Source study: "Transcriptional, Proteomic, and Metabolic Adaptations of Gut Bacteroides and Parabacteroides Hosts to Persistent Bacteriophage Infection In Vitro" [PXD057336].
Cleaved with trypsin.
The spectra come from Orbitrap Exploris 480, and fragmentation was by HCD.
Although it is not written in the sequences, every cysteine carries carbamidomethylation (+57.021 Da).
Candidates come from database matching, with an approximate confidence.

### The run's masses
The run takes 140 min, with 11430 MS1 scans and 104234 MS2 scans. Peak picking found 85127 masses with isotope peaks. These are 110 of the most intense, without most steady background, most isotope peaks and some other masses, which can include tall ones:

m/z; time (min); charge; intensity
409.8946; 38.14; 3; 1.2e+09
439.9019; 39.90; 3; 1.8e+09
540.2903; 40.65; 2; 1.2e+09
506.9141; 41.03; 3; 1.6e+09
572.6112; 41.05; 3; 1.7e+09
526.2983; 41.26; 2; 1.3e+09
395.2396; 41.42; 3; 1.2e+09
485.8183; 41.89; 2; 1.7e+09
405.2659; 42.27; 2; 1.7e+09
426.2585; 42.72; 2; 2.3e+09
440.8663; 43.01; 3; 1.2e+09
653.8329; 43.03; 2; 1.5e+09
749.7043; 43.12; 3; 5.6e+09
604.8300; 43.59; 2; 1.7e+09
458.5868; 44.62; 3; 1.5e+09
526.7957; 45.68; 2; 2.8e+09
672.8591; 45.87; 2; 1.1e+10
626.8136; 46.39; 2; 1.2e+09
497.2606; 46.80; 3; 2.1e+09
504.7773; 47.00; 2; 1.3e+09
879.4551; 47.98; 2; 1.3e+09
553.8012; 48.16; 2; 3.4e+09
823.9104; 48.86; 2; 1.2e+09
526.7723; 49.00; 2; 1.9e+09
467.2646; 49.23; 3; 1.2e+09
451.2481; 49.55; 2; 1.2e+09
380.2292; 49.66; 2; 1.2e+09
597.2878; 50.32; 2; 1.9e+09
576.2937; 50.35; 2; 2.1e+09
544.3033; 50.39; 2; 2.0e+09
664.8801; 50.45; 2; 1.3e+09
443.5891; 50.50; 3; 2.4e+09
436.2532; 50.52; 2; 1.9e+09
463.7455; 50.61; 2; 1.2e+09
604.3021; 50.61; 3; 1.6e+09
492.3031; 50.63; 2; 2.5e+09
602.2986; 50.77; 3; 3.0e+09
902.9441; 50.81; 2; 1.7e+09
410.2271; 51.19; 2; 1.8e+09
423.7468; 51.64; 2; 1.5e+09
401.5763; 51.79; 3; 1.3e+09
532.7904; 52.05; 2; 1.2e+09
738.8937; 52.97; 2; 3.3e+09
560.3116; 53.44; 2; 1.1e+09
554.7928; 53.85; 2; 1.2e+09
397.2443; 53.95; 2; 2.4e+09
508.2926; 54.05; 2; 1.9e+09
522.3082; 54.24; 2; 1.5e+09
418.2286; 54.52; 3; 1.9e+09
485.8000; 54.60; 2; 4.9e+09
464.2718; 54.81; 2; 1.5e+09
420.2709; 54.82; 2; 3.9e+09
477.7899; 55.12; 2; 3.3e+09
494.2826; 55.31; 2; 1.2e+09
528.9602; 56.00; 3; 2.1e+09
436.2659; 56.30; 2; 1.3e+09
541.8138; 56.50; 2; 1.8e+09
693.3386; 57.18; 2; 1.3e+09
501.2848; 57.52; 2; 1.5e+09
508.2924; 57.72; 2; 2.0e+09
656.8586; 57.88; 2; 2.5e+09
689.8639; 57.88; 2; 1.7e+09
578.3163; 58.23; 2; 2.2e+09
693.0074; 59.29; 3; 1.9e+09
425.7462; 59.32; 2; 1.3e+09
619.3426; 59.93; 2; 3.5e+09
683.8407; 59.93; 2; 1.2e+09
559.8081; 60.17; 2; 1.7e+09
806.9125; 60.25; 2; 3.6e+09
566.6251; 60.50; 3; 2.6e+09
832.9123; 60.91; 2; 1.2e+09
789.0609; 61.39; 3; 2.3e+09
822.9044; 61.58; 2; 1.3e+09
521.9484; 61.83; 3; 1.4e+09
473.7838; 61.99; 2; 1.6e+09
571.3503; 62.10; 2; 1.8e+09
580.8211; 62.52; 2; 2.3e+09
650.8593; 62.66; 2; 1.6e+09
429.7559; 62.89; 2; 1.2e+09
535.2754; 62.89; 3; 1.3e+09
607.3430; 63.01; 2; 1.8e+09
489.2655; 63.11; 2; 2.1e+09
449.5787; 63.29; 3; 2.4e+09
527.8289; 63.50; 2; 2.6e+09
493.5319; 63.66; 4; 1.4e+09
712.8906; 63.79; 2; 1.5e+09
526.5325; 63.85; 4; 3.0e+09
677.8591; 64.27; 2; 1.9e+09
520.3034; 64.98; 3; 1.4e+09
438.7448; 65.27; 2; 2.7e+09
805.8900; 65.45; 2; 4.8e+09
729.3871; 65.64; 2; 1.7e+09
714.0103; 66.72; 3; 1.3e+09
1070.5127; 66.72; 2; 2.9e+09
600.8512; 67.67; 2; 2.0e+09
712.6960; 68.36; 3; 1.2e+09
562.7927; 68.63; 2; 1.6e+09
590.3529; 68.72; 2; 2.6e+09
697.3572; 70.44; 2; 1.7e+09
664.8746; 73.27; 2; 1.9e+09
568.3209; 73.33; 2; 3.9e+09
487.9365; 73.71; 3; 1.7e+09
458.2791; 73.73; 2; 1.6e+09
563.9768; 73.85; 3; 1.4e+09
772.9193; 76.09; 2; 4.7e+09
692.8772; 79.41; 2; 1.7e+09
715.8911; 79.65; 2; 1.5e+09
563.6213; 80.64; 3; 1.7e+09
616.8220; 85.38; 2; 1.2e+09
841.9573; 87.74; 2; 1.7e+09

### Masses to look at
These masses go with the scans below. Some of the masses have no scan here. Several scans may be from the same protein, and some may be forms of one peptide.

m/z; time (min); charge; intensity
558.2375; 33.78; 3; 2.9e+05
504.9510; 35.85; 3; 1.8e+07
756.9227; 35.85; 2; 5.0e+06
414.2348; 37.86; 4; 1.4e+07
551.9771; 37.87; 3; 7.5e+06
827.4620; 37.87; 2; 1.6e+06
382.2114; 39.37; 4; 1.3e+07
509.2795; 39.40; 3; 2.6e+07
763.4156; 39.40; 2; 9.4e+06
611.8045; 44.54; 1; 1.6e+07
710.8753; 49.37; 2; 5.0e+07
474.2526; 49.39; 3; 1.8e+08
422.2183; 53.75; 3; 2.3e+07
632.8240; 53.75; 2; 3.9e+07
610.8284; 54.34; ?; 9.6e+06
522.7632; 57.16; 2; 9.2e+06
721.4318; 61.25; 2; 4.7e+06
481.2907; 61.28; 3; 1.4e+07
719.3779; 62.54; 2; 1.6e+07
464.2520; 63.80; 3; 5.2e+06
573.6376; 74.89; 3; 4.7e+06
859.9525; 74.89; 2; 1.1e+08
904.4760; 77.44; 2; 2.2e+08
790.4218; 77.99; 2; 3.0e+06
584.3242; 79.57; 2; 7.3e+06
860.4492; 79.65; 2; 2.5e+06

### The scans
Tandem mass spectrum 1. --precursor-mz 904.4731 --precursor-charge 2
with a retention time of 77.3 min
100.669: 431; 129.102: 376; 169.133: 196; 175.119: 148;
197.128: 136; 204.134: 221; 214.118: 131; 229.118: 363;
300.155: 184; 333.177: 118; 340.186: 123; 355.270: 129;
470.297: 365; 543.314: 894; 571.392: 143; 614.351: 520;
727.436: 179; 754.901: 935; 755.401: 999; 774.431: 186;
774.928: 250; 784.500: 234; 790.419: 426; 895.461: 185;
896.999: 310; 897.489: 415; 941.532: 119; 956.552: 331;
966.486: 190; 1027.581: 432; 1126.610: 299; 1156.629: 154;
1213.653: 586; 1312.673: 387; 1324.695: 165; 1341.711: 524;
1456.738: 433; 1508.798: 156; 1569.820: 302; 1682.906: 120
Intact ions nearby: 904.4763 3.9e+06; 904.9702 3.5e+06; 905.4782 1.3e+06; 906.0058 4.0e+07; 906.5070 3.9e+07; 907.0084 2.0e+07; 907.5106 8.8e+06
Candidate: VEAPVGEGQDVIAPLEGK
Posterior probability: 0.99
Protein: 2-oxoglutarate carboxylase large subunit (cfiA, A0A6N2TGH1, Bacteroides intestinalis)
Assigned peaks: 204.134 is y2, 333.177 is y3, 543.314 is y5, 614.351 is y6, 727.436 is y7, 941.532 is y9, 1126.610 is y11, 1312.673 is y13, 1508.798 is y15, 754.901 is y15^2+, 790.419 is y16^2+, 229.118 is b2, 300.155 is b3, 129.102 is y1-H2O, 340.186 is internal PLE, 755.401 is y15^2+ M+1

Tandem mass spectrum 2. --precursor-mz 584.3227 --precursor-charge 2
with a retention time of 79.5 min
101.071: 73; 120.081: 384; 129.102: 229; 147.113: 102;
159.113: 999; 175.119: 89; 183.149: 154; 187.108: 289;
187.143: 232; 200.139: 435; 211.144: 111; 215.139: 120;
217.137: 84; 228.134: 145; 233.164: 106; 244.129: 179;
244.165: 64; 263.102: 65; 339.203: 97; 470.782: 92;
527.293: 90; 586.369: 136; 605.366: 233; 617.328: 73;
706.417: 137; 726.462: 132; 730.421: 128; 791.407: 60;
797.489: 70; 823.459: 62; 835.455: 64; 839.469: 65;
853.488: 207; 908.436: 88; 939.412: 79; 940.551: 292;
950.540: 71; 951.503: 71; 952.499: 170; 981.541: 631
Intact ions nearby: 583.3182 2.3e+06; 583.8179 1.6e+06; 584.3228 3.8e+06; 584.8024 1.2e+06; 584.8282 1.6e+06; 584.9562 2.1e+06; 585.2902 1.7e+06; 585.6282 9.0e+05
Candidate: SVGAFTPTLFK
Posterior probability: 0.99
Protein: ABC transporter permease (BILFYP9_03420, A0A6N2WHI7, Bacteroides intestinalis)
Assigned peaks: 147.113 is y1, 605.366 is y5, 706.417 is y6, 853.488 is y7, 981.541 is y9, 187.108 is b2, 244.129 is b3, 129.102 is y1-H2O, 159.113 is a2, 187.143 is internal TL-CO, 215.139 is internal TL, 228.134 is internal VGA, 120.081 is F immonium

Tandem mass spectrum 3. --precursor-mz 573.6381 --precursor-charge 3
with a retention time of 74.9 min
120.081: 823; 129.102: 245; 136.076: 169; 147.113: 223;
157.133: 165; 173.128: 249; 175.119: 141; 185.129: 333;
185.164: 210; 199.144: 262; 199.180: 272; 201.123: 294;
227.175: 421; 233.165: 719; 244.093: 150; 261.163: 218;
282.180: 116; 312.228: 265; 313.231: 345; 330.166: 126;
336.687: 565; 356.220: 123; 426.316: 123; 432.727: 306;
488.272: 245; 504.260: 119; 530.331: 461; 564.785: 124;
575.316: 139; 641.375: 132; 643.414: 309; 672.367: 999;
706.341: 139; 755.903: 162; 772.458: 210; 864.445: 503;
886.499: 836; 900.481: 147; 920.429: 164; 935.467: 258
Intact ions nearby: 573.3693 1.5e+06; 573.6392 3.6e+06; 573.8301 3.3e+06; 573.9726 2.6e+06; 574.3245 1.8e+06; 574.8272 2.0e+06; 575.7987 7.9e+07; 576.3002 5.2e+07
Candidate: VTVAYGDIDLPANATAK
Posterior probability: 0.90
Protein: 2-oxoglutarate carboxylase large subunit (cfiA, A0A6N2TGH1, Bacteroides intestinalis)
Assigned peaks: 147.113 is y1, 575.316 is y6, 672.367 is y7, 336.687 is y7^2+, 900.481 is y9, 201.123 is b2, 706.341 is b7, 129.102 is y1-H2O, 282.180 is b3-H2O, 173.128 is a2, 136.076 is Y immonium
Likely also present: FLNEIGGGIVK (2+), giving 530.331 is y6, 643.414 is y7, 772.458 is y8, 886.499 is y9

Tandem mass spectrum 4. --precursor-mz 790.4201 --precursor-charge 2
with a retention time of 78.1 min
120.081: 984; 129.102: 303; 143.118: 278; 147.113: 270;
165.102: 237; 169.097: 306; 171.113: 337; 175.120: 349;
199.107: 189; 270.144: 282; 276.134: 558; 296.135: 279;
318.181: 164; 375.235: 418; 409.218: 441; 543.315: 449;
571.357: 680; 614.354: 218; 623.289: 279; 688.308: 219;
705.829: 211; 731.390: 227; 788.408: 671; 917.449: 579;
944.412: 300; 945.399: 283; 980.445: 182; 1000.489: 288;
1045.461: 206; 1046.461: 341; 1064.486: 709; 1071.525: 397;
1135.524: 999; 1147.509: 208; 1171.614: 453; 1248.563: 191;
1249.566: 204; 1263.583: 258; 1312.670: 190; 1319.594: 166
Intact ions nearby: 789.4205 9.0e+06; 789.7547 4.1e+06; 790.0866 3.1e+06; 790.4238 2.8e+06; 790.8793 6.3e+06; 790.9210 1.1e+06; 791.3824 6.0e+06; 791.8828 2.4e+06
Against scan 1, this peptide measures about 228.11 Da lighter. The peaks in common include scan 1's y5, y6 and y13.
Candidate: APVGEGQDVIAPLEGK
Posterior probability: 0.85
Protein: 2-oxoglutarate carboxylase large subunit (cfiA, A0A6N2TGH1, Bacteroides intestinalis)
Assigned peaks: 147.113 is y1, 543.315 is y5, 614.354 is y6, 1312.670 is y13, 169.097 is b2, 129.102 is y1-H2O

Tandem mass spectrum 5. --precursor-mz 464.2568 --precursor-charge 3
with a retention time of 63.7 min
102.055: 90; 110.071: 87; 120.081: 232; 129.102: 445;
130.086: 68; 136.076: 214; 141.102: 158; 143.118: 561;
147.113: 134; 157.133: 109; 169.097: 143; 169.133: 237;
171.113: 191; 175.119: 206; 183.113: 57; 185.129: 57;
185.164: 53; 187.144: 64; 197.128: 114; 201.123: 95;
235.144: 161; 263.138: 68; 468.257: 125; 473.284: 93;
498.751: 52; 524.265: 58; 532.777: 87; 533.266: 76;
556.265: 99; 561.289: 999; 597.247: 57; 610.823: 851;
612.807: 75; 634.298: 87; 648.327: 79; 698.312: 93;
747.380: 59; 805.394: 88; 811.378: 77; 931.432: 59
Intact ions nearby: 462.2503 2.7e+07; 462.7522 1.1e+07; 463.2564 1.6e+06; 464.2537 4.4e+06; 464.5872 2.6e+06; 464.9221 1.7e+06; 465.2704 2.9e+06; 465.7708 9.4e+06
Candidate: GLVGEITNRFER
Posterior probability: 0.90
Protein: Nucleoside diphosphate kinase (EAJ06_03440, A0A4Q5HKV8, Bacteroides intestinalis)
Assigned peaks: 175.119 is y1, 468.257 is y7^2+, 532.777 is y8^2+, 561.289 is y9^2+, 610.823 is y10^2+, 171.113 is b2, 805.394 is y6-NH3, 524.265 is y8-NH3^2+, 143.118 is a2, 102.055 is E immonium, 120.081 is F immonium

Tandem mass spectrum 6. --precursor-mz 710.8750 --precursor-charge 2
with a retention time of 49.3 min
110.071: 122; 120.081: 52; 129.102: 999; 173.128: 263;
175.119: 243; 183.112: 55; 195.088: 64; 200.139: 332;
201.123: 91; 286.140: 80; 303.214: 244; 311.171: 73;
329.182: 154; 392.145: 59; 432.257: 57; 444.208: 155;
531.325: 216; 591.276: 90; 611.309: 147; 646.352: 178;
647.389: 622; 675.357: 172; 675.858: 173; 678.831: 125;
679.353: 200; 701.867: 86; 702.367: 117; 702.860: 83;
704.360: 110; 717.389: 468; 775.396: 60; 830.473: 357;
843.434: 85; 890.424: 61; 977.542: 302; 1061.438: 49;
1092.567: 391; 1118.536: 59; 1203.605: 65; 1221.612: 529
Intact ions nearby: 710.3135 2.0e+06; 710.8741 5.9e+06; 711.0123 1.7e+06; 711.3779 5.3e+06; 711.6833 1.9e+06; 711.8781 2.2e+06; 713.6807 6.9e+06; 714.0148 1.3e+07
Candidate: AKEDFLADVEKR
Posterior probability: 0.99
Protein: 2-oxoglutarate carboxylase large subunit (cfiA, A0A6N2TGH1, Bacteroides intestinalis)
Assigned peaks: 175.119 is y1, 303.214 is y2, 432.257 is y3, 531.325 is y4, 646.352 is y5, 717.389 is y6, 830.473 is y7, 977.542 is y8, 1092.567 is y9, 1221.612 is y10, 611.309 is y10^2+, 675.357 is y11^2+, 200.139 is b2, 329.182 is b3, 444.208 is b4, 591.276 is b5, 704.360 is b6, 775.396 is b7, 890.424 is b8, 1118.536 is b10, 1203.605 is y10-H2O, 183.112 is b2-NH3, 311.171 is b3-H2O, 701.867 is prec-H2O^2+, 702.367 is prec-NH3^2+, 286.140 is internal ADV, 392.145 is internal EDF, 120.081 is F immonium, 675.858 is y11^2+ M+1

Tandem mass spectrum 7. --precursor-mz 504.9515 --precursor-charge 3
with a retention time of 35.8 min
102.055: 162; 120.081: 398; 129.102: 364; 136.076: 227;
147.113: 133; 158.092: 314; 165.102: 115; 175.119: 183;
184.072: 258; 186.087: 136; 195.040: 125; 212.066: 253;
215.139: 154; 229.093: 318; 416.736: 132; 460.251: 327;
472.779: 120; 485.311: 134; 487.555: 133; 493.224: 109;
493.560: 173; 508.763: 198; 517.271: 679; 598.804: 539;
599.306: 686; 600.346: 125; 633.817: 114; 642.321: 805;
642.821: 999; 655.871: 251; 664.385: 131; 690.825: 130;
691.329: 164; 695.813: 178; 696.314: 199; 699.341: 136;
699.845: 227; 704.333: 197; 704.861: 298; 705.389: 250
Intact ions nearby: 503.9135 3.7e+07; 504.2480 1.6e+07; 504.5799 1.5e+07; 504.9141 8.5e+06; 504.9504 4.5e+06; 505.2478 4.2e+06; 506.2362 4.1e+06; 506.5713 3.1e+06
Candidate: NAQETPVKVGDKVK
Posterior probability: 0.90
Protein: 2-oxoglutarate carboxylase large subunit (cfiA, A0A6N2TGH1, Bacteroides intestinalis)
Assigned peaks: 147.113 is y1, 485.311 is y9^2+, 600.346 is y11^2+, 664.385 is y12^2+, 186.087 is b2, 129.102 is y1-H2O, 655.871 is y12-NH3^2+, 158.092 is a2, 102.055 is E immonium

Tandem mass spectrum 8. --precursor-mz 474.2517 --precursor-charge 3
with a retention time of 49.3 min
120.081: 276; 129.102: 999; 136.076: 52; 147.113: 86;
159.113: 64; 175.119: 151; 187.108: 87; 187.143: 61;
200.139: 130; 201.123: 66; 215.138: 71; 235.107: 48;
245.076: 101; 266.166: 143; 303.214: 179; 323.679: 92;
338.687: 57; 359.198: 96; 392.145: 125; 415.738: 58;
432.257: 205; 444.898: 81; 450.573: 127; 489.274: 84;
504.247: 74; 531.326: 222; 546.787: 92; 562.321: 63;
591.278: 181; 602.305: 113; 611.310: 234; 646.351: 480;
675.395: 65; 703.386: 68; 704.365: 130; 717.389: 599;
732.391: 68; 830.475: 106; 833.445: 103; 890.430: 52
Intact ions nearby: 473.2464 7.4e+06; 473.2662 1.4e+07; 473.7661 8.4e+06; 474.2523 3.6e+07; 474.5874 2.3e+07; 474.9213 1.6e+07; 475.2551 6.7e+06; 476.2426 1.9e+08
Same neutral mass as scan 6, at another charge and at about the same time. Shared peaks include that scan's y1, y2, y3, y4, y5, y6, y7 and y10^2+.
Candidate: AKEDFLADVEKR
Posterior probability: 0.99
Protein: 2-oxoglutarate carboxylase large subunit (cfiA, A0A6N2TGH1, Bacteroides intestinalis)
Assigned peaks: 175.119 is y1, 303.214 is y2, 432.257 is y3, 531.326 is y4, 266.166 is y4^2+, 646.351 is y5, 323.679 is y5^2+, 717.389 is y6, 359.198 is y6^2+, 830.475 is y7, 415.738 is y7^2+, 489.274 is y8^2+, 546.787 is y9^2+, 611.310 is y10^2+, 450.573 is y11^3+, 200.139 is b2, 591.278 is b5, 704.365 is b6, 890.430 is b8, 602.305 is y10-H2O^2+, 245.076 is internal ED, 392.145 is internal EDF, 120.081 is F immonium

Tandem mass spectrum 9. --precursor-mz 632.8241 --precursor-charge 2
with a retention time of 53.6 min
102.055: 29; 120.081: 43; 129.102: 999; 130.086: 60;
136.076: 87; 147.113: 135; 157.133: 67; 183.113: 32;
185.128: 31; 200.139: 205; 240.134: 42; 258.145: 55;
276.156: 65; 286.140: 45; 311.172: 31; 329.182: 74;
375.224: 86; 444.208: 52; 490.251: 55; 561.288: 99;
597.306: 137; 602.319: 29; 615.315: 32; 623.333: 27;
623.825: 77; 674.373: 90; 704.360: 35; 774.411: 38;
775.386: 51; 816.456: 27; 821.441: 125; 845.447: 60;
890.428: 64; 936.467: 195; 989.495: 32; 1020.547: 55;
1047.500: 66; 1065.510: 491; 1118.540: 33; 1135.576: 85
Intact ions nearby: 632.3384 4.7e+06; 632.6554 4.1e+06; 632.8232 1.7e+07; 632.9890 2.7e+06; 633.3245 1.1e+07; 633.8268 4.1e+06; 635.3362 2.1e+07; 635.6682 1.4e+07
Compared with scan 8, this peptide measures about 156.10 Da lighter. Recurring here: scan 8's b2, b6 and b8. Moved by the same mass: that scan's y2 to 147.113 (y1 here), y3 to 276.156 (y2 here), y4 to 375.224 (y3 here), y5 to 490.251 (y4 here), y6 to 561.288 (y5 here).
Candidate: AKEDFLADVEK
Posterior probability: 0.99
Protein: 2-oxoglutarate carboxylase large subunit (cfiA, A0A6N2TGH1, Bacteroides intestinalis)
Assigned peaks: 147.113 is y1, 276.156 is y2, 375.224 is y3, 490.251 is y4, 561.288 is y5, 674.373 is y6, 821.441 is y7, 936.467 is y8, 1065.510 is y9, 597.306 is y10^2+, 200.139 is b2, 329.182 is b3, 444.208 is b4, 704.360 is b6, 890.428 is b8, 989.495 is b9, 1118.540 is b10, 129.102 is y1-H2O, 130.086 is y1-NH3, 258.145 is y2-H2O, 1047.500 is y9-H2O, 183.113 is b2-NH3, 311.172 is b3-H2O, 623.825 is prec-H2O^2+, 157.133 is internal LA-CO, 185.128 is internal LA, 286.140 is internal ADV, 102.055 is E immonium, 120.081 is F immonium

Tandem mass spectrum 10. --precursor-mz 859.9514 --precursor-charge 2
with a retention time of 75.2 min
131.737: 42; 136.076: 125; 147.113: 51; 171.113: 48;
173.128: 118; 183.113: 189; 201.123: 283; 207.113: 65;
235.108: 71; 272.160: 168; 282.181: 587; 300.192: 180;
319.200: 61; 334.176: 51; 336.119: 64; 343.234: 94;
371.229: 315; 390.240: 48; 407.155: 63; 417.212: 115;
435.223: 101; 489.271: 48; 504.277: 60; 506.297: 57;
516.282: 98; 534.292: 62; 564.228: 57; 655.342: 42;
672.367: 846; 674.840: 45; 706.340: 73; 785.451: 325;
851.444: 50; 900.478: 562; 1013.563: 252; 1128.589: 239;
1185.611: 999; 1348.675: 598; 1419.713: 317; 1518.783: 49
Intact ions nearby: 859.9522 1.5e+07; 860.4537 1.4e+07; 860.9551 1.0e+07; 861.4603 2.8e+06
Same neutral mass as scan 3, at another charge and at about the same time. The peaks in common include scan 3's b2, b7, y1, y7 and y9.
Candidate: VTVAYGDIDLPANATAK
Posterior probability: 0.99
Protein: 2-oxoglutarate carboxylase large subunit (cfiA, A0A6N2TGH1, Bacteroides intestinalis)
Assigned peaks: 147.113 is y1, 319.200 is y3, 504.277 is y5, 672.367 is y7, 785.451 is y8, 900.478 is y9, 1013.563 is y10, 1128.589 is y11, 1185.611 is y12, 1348.675 is y13, 674.840 is y13^2+, 1419.713 is y14, 1518.783 is y15, 201.123 is b2, 300.192 is b3, 371.229 is b4, 534.292 is b5, 706.340 is b7, 655.342 is y7-NH3, 183.113 is b2-H2O, 282.181 is b3-H2O, 516.282 is b5-H2O, 173.128 is a2, 343.234 is a4, 506.297 is a5, 851.444 is prec-NH3^2+, 171.113 is internal VA, 207.113 is internal AY-CO, 235.108 is internal AY, 272.160 is internal TVA, 334.176 is internal VAY, 336.119 is internal YGD, 407.155 is internal AYGD, 435.223 is internal TVAY, 136.076 is Y immonium

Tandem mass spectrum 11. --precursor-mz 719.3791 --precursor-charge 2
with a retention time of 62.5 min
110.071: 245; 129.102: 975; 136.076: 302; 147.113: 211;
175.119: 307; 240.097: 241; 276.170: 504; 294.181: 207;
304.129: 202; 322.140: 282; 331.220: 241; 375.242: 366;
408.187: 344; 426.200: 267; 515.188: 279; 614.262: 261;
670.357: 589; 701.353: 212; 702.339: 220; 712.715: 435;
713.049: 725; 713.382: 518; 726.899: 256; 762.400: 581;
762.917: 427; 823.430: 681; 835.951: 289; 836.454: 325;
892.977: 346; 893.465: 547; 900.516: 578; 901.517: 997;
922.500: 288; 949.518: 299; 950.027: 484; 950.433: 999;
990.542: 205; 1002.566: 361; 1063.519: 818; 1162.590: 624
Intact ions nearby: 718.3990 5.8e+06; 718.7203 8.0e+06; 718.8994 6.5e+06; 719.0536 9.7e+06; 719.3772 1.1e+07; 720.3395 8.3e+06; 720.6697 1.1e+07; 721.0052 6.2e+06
Candidate: no peptide assigned

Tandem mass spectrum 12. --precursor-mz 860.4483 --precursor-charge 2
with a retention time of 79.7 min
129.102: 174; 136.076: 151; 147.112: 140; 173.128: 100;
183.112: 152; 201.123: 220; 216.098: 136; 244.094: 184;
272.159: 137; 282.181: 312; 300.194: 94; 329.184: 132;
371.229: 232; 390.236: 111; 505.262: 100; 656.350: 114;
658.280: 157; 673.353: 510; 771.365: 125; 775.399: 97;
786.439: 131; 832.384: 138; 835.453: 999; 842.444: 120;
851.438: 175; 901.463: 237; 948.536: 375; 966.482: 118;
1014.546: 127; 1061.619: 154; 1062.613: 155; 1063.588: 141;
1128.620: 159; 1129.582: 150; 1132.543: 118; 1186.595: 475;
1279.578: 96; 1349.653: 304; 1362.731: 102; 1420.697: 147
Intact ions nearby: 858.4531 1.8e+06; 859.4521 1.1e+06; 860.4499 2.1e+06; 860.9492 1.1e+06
Candidate: VTVAYGDIDLPADATAK
Posterior probability: 0.90
Protein: 2-oxoglutarate carboxylase large subunit (cfiA, A0A6N2TGH1, Bacteroides intestinalis) (or a close relative)
Assigned peaks: 147.112 is y1, 390.236 is y4, 505.262 is y5, 673.353 is y7, 786.439 is y8, 901.463 is y9, 1014.546 is y10, 1129.582 is y11, 1186.595 is y12, 1349.653 is y13, 1420.697 is y14, 201.123 is b2, 300.194 is b3, 371.229 is b4, 129.102 is y1-H2O, 183.112 is b2-H2O, 282.181 is b3-H2O, 173.128 is a2, 851.438 is prec-H2O^2+, 272.159 is internal TVA, 136.076 is Y immonium

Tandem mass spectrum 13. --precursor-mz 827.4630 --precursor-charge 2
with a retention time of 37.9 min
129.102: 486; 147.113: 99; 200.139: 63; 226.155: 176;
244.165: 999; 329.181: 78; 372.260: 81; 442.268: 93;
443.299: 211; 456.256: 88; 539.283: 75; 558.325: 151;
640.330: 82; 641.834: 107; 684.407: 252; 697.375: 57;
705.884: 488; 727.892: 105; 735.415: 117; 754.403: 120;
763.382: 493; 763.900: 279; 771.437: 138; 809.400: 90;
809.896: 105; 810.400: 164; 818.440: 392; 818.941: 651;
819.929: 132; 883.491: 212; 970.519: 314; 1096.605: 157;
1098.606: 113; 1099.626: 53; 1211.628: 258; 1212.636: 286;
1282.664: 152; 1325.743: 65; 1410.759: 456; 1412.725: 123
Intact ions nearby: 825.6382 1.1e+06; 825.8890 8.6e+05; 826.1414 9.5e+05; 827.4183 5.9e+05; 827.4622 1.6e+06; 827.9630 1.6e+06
Candidate: KAELNKSPLDDAKPK
Posterior probability: 0.99
Protein: 2-oxoglutarate carboxylase large subunit (cfiA, A0A6N2TGH1, Bacteroides intestinalis)
Assigned peaks: 147.113 is y1, 244.165 is y2, 372.260 is y3, 443.299 is y4, 558.325 is y5, 883.491 is y8, 970.519 is y9, 1098.606 is y10, 1325.743 is y12, 727.892 is y13^2+, 200.139 is b2, 329.181 is b3, 442.268 is b4, 684.407 is b6, 771.437 is b7, 1096.605 is b10, 1211.628 is b11, 1282.664 is b12, 641.834 is b12^2+, 1410.759 is b13, 705.884 is b13^2+, 754.403 is b14^2+, 129.102 is y1-H2O, 226.155 is y2-H2O, 539.283 is b5-NH3, 697.375 is b13-NH3^2+, 818.941 is prec-NH3^2+, 640.330 is internal PLDDAK, 1212.636 is b11 M+1

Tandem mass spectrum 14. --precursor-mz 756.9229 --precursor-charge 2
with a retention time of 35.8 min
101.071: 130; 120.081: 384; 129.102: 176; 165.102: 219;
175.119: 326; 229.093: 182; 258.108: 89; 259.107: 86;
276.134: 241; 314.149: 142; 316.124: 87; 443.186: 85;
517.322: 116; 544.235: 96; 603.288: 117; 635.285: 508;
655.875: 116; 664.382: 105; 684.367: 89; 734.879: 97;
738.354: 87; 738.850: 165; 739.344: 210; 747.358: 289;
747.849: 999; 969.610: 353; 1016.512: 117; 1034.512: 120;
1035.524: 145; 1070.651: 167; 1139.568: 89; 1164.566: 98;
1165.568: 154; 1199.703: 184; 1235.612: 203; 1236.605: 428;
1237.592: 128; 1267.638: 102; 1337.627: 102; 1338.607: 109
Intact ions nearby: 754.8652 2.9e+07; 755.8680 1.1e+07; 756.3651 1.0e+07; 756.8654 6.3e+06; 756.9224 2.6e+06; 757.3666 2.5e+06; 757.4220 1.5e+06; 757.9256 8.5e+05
Candidate: NAQETPVKVGDKVK
Posterior probability: 0.90
Protein: 2-oxoglutarate carboxylase large subunit (cfiA, A0A6N2TGH1, Bacteroides intestinalis)
Assigned peaks: 969.610 is y9, 1070.651 is y10, 1199.703 is y11, 664.382 is y12^2+, 314.149 is b3, 443.186 is b4, 544.235 is b5, 1139.568 is b11, 129.102 is y1-H2O, 655.875 is y12-NH3^2+, 101.071 is Q immonium

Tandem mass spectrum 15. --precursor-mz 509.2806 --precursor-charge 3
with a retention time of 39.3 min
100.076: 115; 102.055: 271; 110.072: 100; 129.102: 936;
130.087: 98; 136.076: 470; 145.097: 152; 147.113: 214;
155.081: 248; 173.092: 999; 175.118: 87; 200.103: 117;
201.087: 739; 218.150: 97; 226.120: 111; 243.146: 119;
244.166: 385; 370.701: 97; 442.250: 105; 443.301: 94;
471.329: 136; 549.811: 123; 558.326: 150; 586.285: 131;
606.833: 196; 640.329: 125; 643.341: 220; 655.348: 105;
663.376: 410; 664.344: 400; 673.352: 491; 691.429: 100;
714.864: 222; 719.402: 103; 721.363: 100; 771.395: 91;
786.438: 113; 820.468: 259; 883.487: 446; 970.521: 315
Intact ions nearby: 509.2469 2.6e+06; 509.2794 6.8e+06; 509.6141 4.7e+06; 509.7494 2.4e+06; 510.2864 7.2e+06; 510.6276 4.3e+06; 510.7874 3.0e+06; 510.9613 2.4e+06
Relative to scan 13, the neutral mass is about 128.09 Da lighter. Recurring here: scan 13's y1, y2, y4, y5, y8 and y9. Shifted by that mass: scan 13's b3 to 201.087 (b2 here), b7 to 643.341 (b6 here).
Candidate: AELNKSPLDDAKPK
Posterior probability: 0.99
Protein: 2-oxoglutarate carboxylase large subunit (cfiA, A0A6N2TGH1, Bacteroides intestinalis)
Assigned peaks: 147.113 is y1, 244.166 is y2, 443.301 is y4, 558.326 is y5, 673.352 is y6, 786.438 is y7, 883.487 is y8, 442.250 is y8^2+, 970.521 is y9, 549.811 is y10^2+, 606.833 is y11^2+, 663.376 is y12^2+, 201.087 is b2, 643.341 is b6, 370.701 is b7^2+, 129.102 is y1-H2O, 130.087 is y1-NH3, 655.348 is y6-H2O, 173.092 is a2, 243.146 is internal NK, 640.329 is internal PLDDAK, 102.055 is E immonium

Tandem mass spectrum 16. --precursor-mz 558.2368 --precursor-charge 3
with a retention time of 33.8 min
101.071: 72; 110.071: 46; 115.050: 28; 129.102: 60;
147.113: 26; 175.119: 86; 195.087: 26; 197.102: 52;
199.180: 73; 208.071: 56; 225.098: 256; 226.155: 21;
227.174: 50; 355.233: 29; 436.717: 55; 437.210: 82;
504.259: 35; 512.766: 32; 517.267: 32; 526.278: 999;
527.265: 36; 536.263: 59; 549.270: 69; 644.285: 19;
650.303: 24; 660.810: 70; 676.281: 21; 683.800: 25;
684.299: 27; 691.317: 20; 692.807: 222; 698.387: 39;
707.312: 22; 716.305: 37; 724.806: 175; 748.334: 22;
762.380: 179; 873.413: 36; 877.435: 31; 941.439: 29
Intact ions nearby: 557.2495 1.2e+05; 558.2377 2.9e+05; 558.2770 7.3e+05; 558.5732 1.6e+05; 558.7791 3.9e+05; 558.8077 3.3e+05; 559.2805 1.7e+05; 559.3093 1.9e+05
Candidate: SHPGVNHDM[Oxidation]TCM[Oxidation]VR
Posterior probability: 0.60
Protein: Mechanosensing system component YbdG (DWW10_19105, A0A412XXX8, Bacteroides intestinalis), if the peptide is right
Assigned peaks: 175.119 is y1, 676.281 is y11^2+, 724.806 is y12^2+, 225.098 is b2, 644.285 is y11-CH4SO^2+, 692.807 is y12-CH4SO^2+, 716.305 is y12-NH3^2+, 197.102 is a2, 110.071 is H immonium

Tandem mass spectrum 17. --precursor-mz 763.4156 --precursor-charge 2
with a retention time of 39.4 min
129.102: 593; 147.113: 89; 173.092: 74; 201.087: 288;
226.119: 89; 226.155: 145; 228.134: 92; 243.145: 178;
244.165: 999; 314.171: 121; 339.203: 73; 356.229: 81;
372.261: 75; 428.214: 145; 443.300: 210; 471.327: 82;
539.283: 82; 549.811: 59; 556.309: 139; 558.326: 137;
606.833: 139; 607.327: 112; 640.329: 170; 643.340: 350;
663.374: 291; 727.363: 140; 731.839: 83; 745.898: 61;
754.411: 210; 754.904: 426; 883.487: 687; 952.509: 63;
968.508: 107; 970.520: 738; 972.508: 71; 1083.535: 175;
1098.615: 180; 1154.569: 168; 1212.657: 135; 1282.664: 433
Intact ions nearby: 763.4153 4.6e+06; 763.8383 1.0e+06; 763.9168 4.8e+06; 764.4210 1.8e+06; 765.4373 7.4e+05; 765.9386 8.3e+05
The same neutral mass as scan 15, at another charge and at about the same time. The peaks in common include that scan's y2, y4, y5, y8, y9, y10^2+, y11^2+ and y12^2+.
Candidate: AELNKSPLDDAKPK
Posterior probability: 0.99
Protein: 2-oxoglutarate carboxylase large subunit (cfiA, A0A6N2TGH1, Bacteroides intestinalis)
Assigned peaks: 147.113 is y1, 244.165 is y2, 372.261 is y3, 443.300 is y4, 558.326 is y5, 883.487 is y8, 970.520 is y9, 1098.615 is y10, 549.811 is y10^2+, 1212.657 is y11, 606.833 is y11^2+, 663.374 is y12^2+, 201.087 is b2, 314.171 is b3, 428.214 is b4, 556.309 is b5, 643.340 is b6, 968.508 is b9, 1083.535 is b10, 1154.569 is b11, 1282.664 is b12, 129.102 is y1-H2O, 226.155 is y2-H2O, 952.509 is y9-H2O, 539.283 is b5-NH3, 173.092 is a2, 754.411 is prec-H2O^2+, 754.904 is prec-NH3^2+, 228.134 is internal LN, 243.145 is internal NK, 356.229 is internal LNK, 640.329 is internal PLDDAK

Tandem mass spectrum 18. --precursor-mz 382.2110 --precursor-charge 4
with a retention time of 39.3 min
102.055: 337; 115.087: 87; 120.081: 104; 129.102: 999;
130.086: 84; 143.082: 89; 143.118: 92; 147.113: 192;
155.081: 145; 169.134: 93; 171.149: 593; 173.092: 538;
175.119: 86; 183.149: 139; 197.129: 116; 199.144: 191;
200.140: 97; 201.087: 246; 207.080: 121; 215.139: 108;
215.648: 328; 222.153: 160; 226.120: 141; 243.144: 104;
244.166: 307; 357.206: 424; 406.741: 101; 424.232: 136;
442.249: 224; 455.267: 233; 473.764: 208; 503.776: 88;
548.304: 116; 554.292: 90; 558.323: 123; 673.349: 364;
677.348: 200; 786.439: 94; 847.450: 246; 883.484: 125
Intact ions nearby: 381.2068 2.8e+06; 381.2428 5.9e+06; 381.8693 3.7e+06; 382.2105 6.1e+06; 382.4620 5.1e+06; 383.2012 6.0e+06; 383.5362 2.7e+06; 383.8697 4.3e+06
Same neutral mass as scan 17, at another charge and at about the same time. The peaks in common include scan 17's b2, y1, y2, y5 and y8.
Candidate: AELNKSPLDDAKPK
Posterior probability: 0.99
Protein: 2-oxoglutarate carboxylase large subunit (cfiA, A0A6N2TGH1, Bacteroides intestinalis)
Assigned peaks: 147.113 is y1, 244.166 is y2, 222.153 is y4^2+, 558.323 is y5, 673.349 is y6, 786.439 is y7, 883.484 is y8, 442.249 is y8^2+, 201.087 is b2, 129.102 is y1-H2O, 130.086 is y1-NH3, 173.092 is a2, 102.055 is E immonium

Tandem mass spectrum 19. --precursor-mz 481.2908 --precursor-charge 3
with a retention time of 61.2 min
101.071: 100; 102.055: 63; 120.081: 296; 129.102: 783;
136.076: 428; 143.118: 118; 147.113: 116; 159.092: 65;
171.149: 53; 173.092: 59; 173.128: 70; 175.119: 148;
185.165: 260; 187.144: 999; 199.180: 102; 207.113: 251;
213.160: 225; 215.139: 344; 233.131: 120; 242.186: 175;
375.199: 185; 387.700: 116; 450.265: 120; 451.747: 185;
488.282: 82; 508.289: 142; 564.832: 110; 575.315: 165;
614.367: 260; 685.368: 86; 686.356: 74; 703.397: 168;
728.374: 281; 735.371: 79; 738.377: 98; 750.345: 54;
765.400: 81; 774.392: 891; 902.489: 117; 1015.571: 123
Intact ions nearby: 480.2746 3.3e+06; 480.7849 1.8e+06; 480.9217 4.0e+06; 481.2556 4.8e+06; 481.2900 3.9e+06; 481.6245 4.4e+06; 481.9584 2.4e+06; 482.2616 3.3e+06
Candidate: TLVILKPCTLQR
Posterior probability: 0.99
Protein: Nucleoside diphosphate kinase (EAJ06_03440, A0A4Q5HKV8, Bacteroides intestinalis)
Assigned peaks: 175.119 is y1, 774.392 is y6, 387.700 is y6^2+, 902.489 is y7, 451.747 is y7^2+, 1015.571 is y8, 508.289 is y8^2+, 564.832 is y9^2+, 614.367 is y10^2+, 215.139 is b2, 187.144 is a2, 185.165 is internal LV-CO, 213.160 is internal LV, 242.186 is internal LK, 101.071 is Q immonium
Likely also present: EAFNKLYSIAER (3+), giving 375.199 is y3, 488.282 is y4, 575.315 is y5, 738.377 is y6

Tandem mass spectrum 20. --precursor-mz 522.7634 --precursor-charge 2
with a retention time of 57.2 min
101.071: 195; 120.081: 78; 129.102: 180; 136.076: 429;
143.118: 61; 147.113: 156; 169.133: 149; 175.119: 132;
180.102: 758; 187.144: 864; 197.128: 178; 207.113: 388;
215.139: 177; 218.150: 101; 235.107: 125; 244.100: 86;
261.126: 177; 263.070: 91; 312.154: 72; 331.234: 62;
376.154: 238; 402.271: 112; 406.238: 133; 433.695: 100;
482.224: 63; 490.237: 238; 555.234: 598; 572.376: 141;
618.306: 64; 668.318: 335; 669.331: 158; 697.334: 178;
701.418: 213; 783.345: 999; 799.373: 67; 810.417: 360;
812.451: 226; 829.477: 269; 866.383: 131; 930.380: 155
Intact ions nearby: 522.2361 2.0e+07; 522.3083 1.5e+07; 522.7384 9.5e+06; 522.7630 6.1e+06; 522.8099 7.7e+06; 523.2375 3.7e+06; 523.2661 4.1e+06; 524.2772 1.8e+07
Candidate: AYLNCYLK
Posterior probability: 0.90
Protein: Mechanosensing system component YbdG (DWW10_19105, A0A412XXX8, Bacteroides intestinalis)
Assigned peaks: 147.113 is y1, 697.334 is y5, 810.417 is y6, 235.107 is b2, 129.102 is y1-H2O, 406.238 is y3-NH3, 207.113 is a2, 136.076 is Y immonium
Likely also present: LM[Oxidation]DIGCYR (2+), giving 175.119 is y1, 261.126 is b2, 376.154 is b3, 555.234 is y4, 668.318 is y5, 783.345 is y6, 930.380 is y7

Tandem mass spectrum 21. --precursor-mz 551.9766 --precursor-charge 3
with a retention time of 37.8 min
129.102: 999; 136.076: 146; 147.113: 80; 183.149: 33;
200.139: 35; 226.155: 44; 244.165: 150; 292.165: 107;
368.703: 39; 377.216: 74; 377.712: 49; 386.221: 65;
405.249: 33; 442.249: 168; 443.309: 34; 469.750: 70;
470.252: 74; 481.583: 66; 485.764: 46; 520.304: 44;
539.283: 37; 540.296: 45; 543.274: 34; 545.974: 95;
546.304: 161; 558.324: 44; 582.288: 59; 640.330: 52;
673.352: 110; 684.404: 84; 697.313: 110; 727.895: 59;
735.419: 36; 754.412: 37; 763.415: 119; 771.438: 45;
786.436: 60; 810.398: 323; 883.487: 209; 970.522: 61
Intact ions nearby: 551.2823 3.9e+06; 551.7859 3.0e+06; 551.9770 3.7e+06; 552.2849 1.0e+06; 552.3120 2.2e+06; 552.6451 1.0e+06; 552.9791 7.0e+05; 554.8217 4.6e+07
The same neutral mass as scan 13, in a different charge state and at about the same time. Recurring here: scan 13's b7, b14^2+, y1, y2, y5, y8, y9 and y13^2+.
Candidate: KAELNKSPLDDAKPK
Posterior probability: 0.99
Protein: 2-oxoglutarate carboxylase large subunit (cfiA, A0A6N2TGH1, Bacteroides intestinalis)
Assigned peaks: 147.113 is y1, 244.165 is y2, 558.324 is y5, 673.352 is y6, 786.436 is y7, 883.487 is y8, 442.249 is y8^2+, 970.522 is y9, 485.764 is y9^2+, 727.895 is y13^2+, 763.415 is y14^2+, 200.139 is b2, 684.404 is b6, 771.438 is b7, 386.221 is b7^2+, 754.412 is b14^2+, 129.102 is y1-H2O, 226.155 is y2-H2O, 539.283 is b5-NH3, 377.216 is b7-H2O^2+, 377.712 is b7-NH3^2+, 545.974 is prec-H2O^3+, 546.304 is prec-NH3^3+, 640.330 is internal PLDDAK

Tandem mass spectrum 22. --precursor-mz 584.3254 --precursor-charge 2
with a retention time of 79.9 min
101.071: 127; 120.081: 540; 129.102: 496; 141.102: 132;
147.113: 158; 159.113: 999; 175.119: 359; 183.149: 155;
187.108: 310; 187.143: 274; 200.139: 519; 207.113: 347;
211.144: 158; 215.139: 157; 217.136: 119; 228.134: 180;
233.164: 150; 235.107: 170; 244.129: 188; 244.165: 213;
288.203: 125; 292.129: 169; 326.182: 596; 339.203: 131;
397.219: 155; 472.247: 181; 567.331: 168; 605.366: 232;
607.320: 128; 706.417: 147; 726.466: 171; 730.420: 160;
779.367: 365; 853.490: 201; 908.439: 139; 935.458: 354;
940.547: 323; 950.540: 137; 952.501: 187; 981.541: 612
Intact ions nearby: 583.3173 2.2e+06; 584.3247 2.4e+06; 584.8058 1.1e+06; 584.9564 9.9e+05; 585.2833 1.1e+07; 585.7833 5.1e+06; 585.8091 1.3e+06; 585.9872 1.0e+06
The same precursor as scan 2 and at about the same time. The peaks in common include scan 2's b2, b3, y1, y5, y6, y7 and y9.
Candidate: SVGAFTPTLFK
Posterior probability: 0.99
Protein: ABC transporter permease (BILFYP9_03420, A0A6N2WHI7, Bacteroides intestinalis)
Assigned peaks: 147.113 is y1, 605.366 is y5, 706.417 is y6, 853.490 is y7, 981.541 is y9, 187.108 is b2, 244.129 is b3, 129.102 is y1-H2O, 159.113 is a2, 228.134 is internal VGA, 120.081 is F immonium
Likely also present: SFGVGDFGDLR (2+), giving 175.119 is y1, 235.107 is b2, 288.203 is y2, 292.129 is b3, 607.320 is y5, 779.367 is y7, 935.458 is y9

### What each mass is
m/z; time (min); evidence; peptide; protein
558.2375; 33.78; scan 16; SHPGVNHDM[Oxidation]TCM[Oxidation]VR (uncertain); Mechanosensing system component YbdG (A0A412XXX8), if the peptide is right
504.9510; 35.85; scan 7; NAQETPVKVGDKVK; cfiA
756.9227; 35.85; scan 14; NAQETPVKVGDKVK; cfiA
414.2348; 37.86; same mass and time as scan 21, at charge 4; KAELNKSPLDDAKPK; cfiA
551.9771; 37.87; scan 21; KAELNKSPLDDAKPK; cfiA
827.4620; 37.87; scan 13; KAELNKSPLDDAKPK; cfiA
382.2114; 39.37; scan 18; AELNKSPLDDAKPK; cfiA
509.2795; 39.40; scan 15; AELNKSPLDDAKPK; cfiA
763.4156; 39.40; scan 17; AELNKSPLDDAKPK; cfiA
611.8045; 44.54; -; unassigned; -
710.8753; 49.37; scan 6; AKEDFLADVEKR; cfiA
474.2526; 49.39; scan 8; AKEDFLADVEKR; cfiA
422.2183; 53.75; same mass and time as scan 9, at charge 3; AKEDFLADVEK; cfiA
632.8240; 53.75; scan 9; AKEDFLADVEK; cfiA
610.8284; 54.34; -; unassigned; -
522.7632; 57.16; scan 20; AYLNCYLK; Mechanosensing system component YbdG (A0A412XXX8)
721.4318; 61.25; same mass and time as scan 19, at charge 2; TLVILKPCTLQR; Nucleoside diphosphate kinase (A0A4Q5HKV8)
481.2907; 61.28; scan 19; TLVILKPCTLQR; Nucleoside diphosphate kinase (A0A4Q5HKV8)
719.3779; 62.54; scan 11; unassigned; -
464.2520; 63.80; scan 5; GLVGEITNRFER; Nucleoside diphosphate kinase (A0A4Q5HKV8)
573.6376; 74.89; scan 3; VTVAYGDIDLPANATAK; cfiA
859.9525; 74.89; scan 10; VTVAYGDIDLPANATAK; cfiA
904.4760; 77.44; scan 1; VEAPVGEGQDVIAPLEGK; cfiA
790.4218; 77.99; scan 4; APVGEGQDVIAPLEGK; cfiA
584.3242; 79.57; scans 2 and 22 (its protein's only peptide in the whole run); SVGAFTPTLFK; ABC transporter permease (A0A6N2WHI7) (rests on one peptide)
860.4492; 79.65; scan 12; VTVAYGDIDLPADATAK; cfiA (or a close relative)

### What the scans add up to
- Scans 1, 3, 4, 6, 7, 8, 9, 10, 12, 13, 14, 15, 17, 18 and 21: 9 peptides of 2-oxoglutarate carboxylase large subunit (cfiA, A0A6N2TGH1, Bacteroides intestinalis). These scans cover residues 473-499, 512-546 and 552-565 of its 611 residues. 1 of the peptides could also come from a close relative.
- Scans 5 and 19: 2 peptides of Nucleoside diphosphate kinase (EAJ06_03440, A0A4Q5HKV8, Bacteroides intestinalis). These scans cover residues 5-28 of its 154 residues.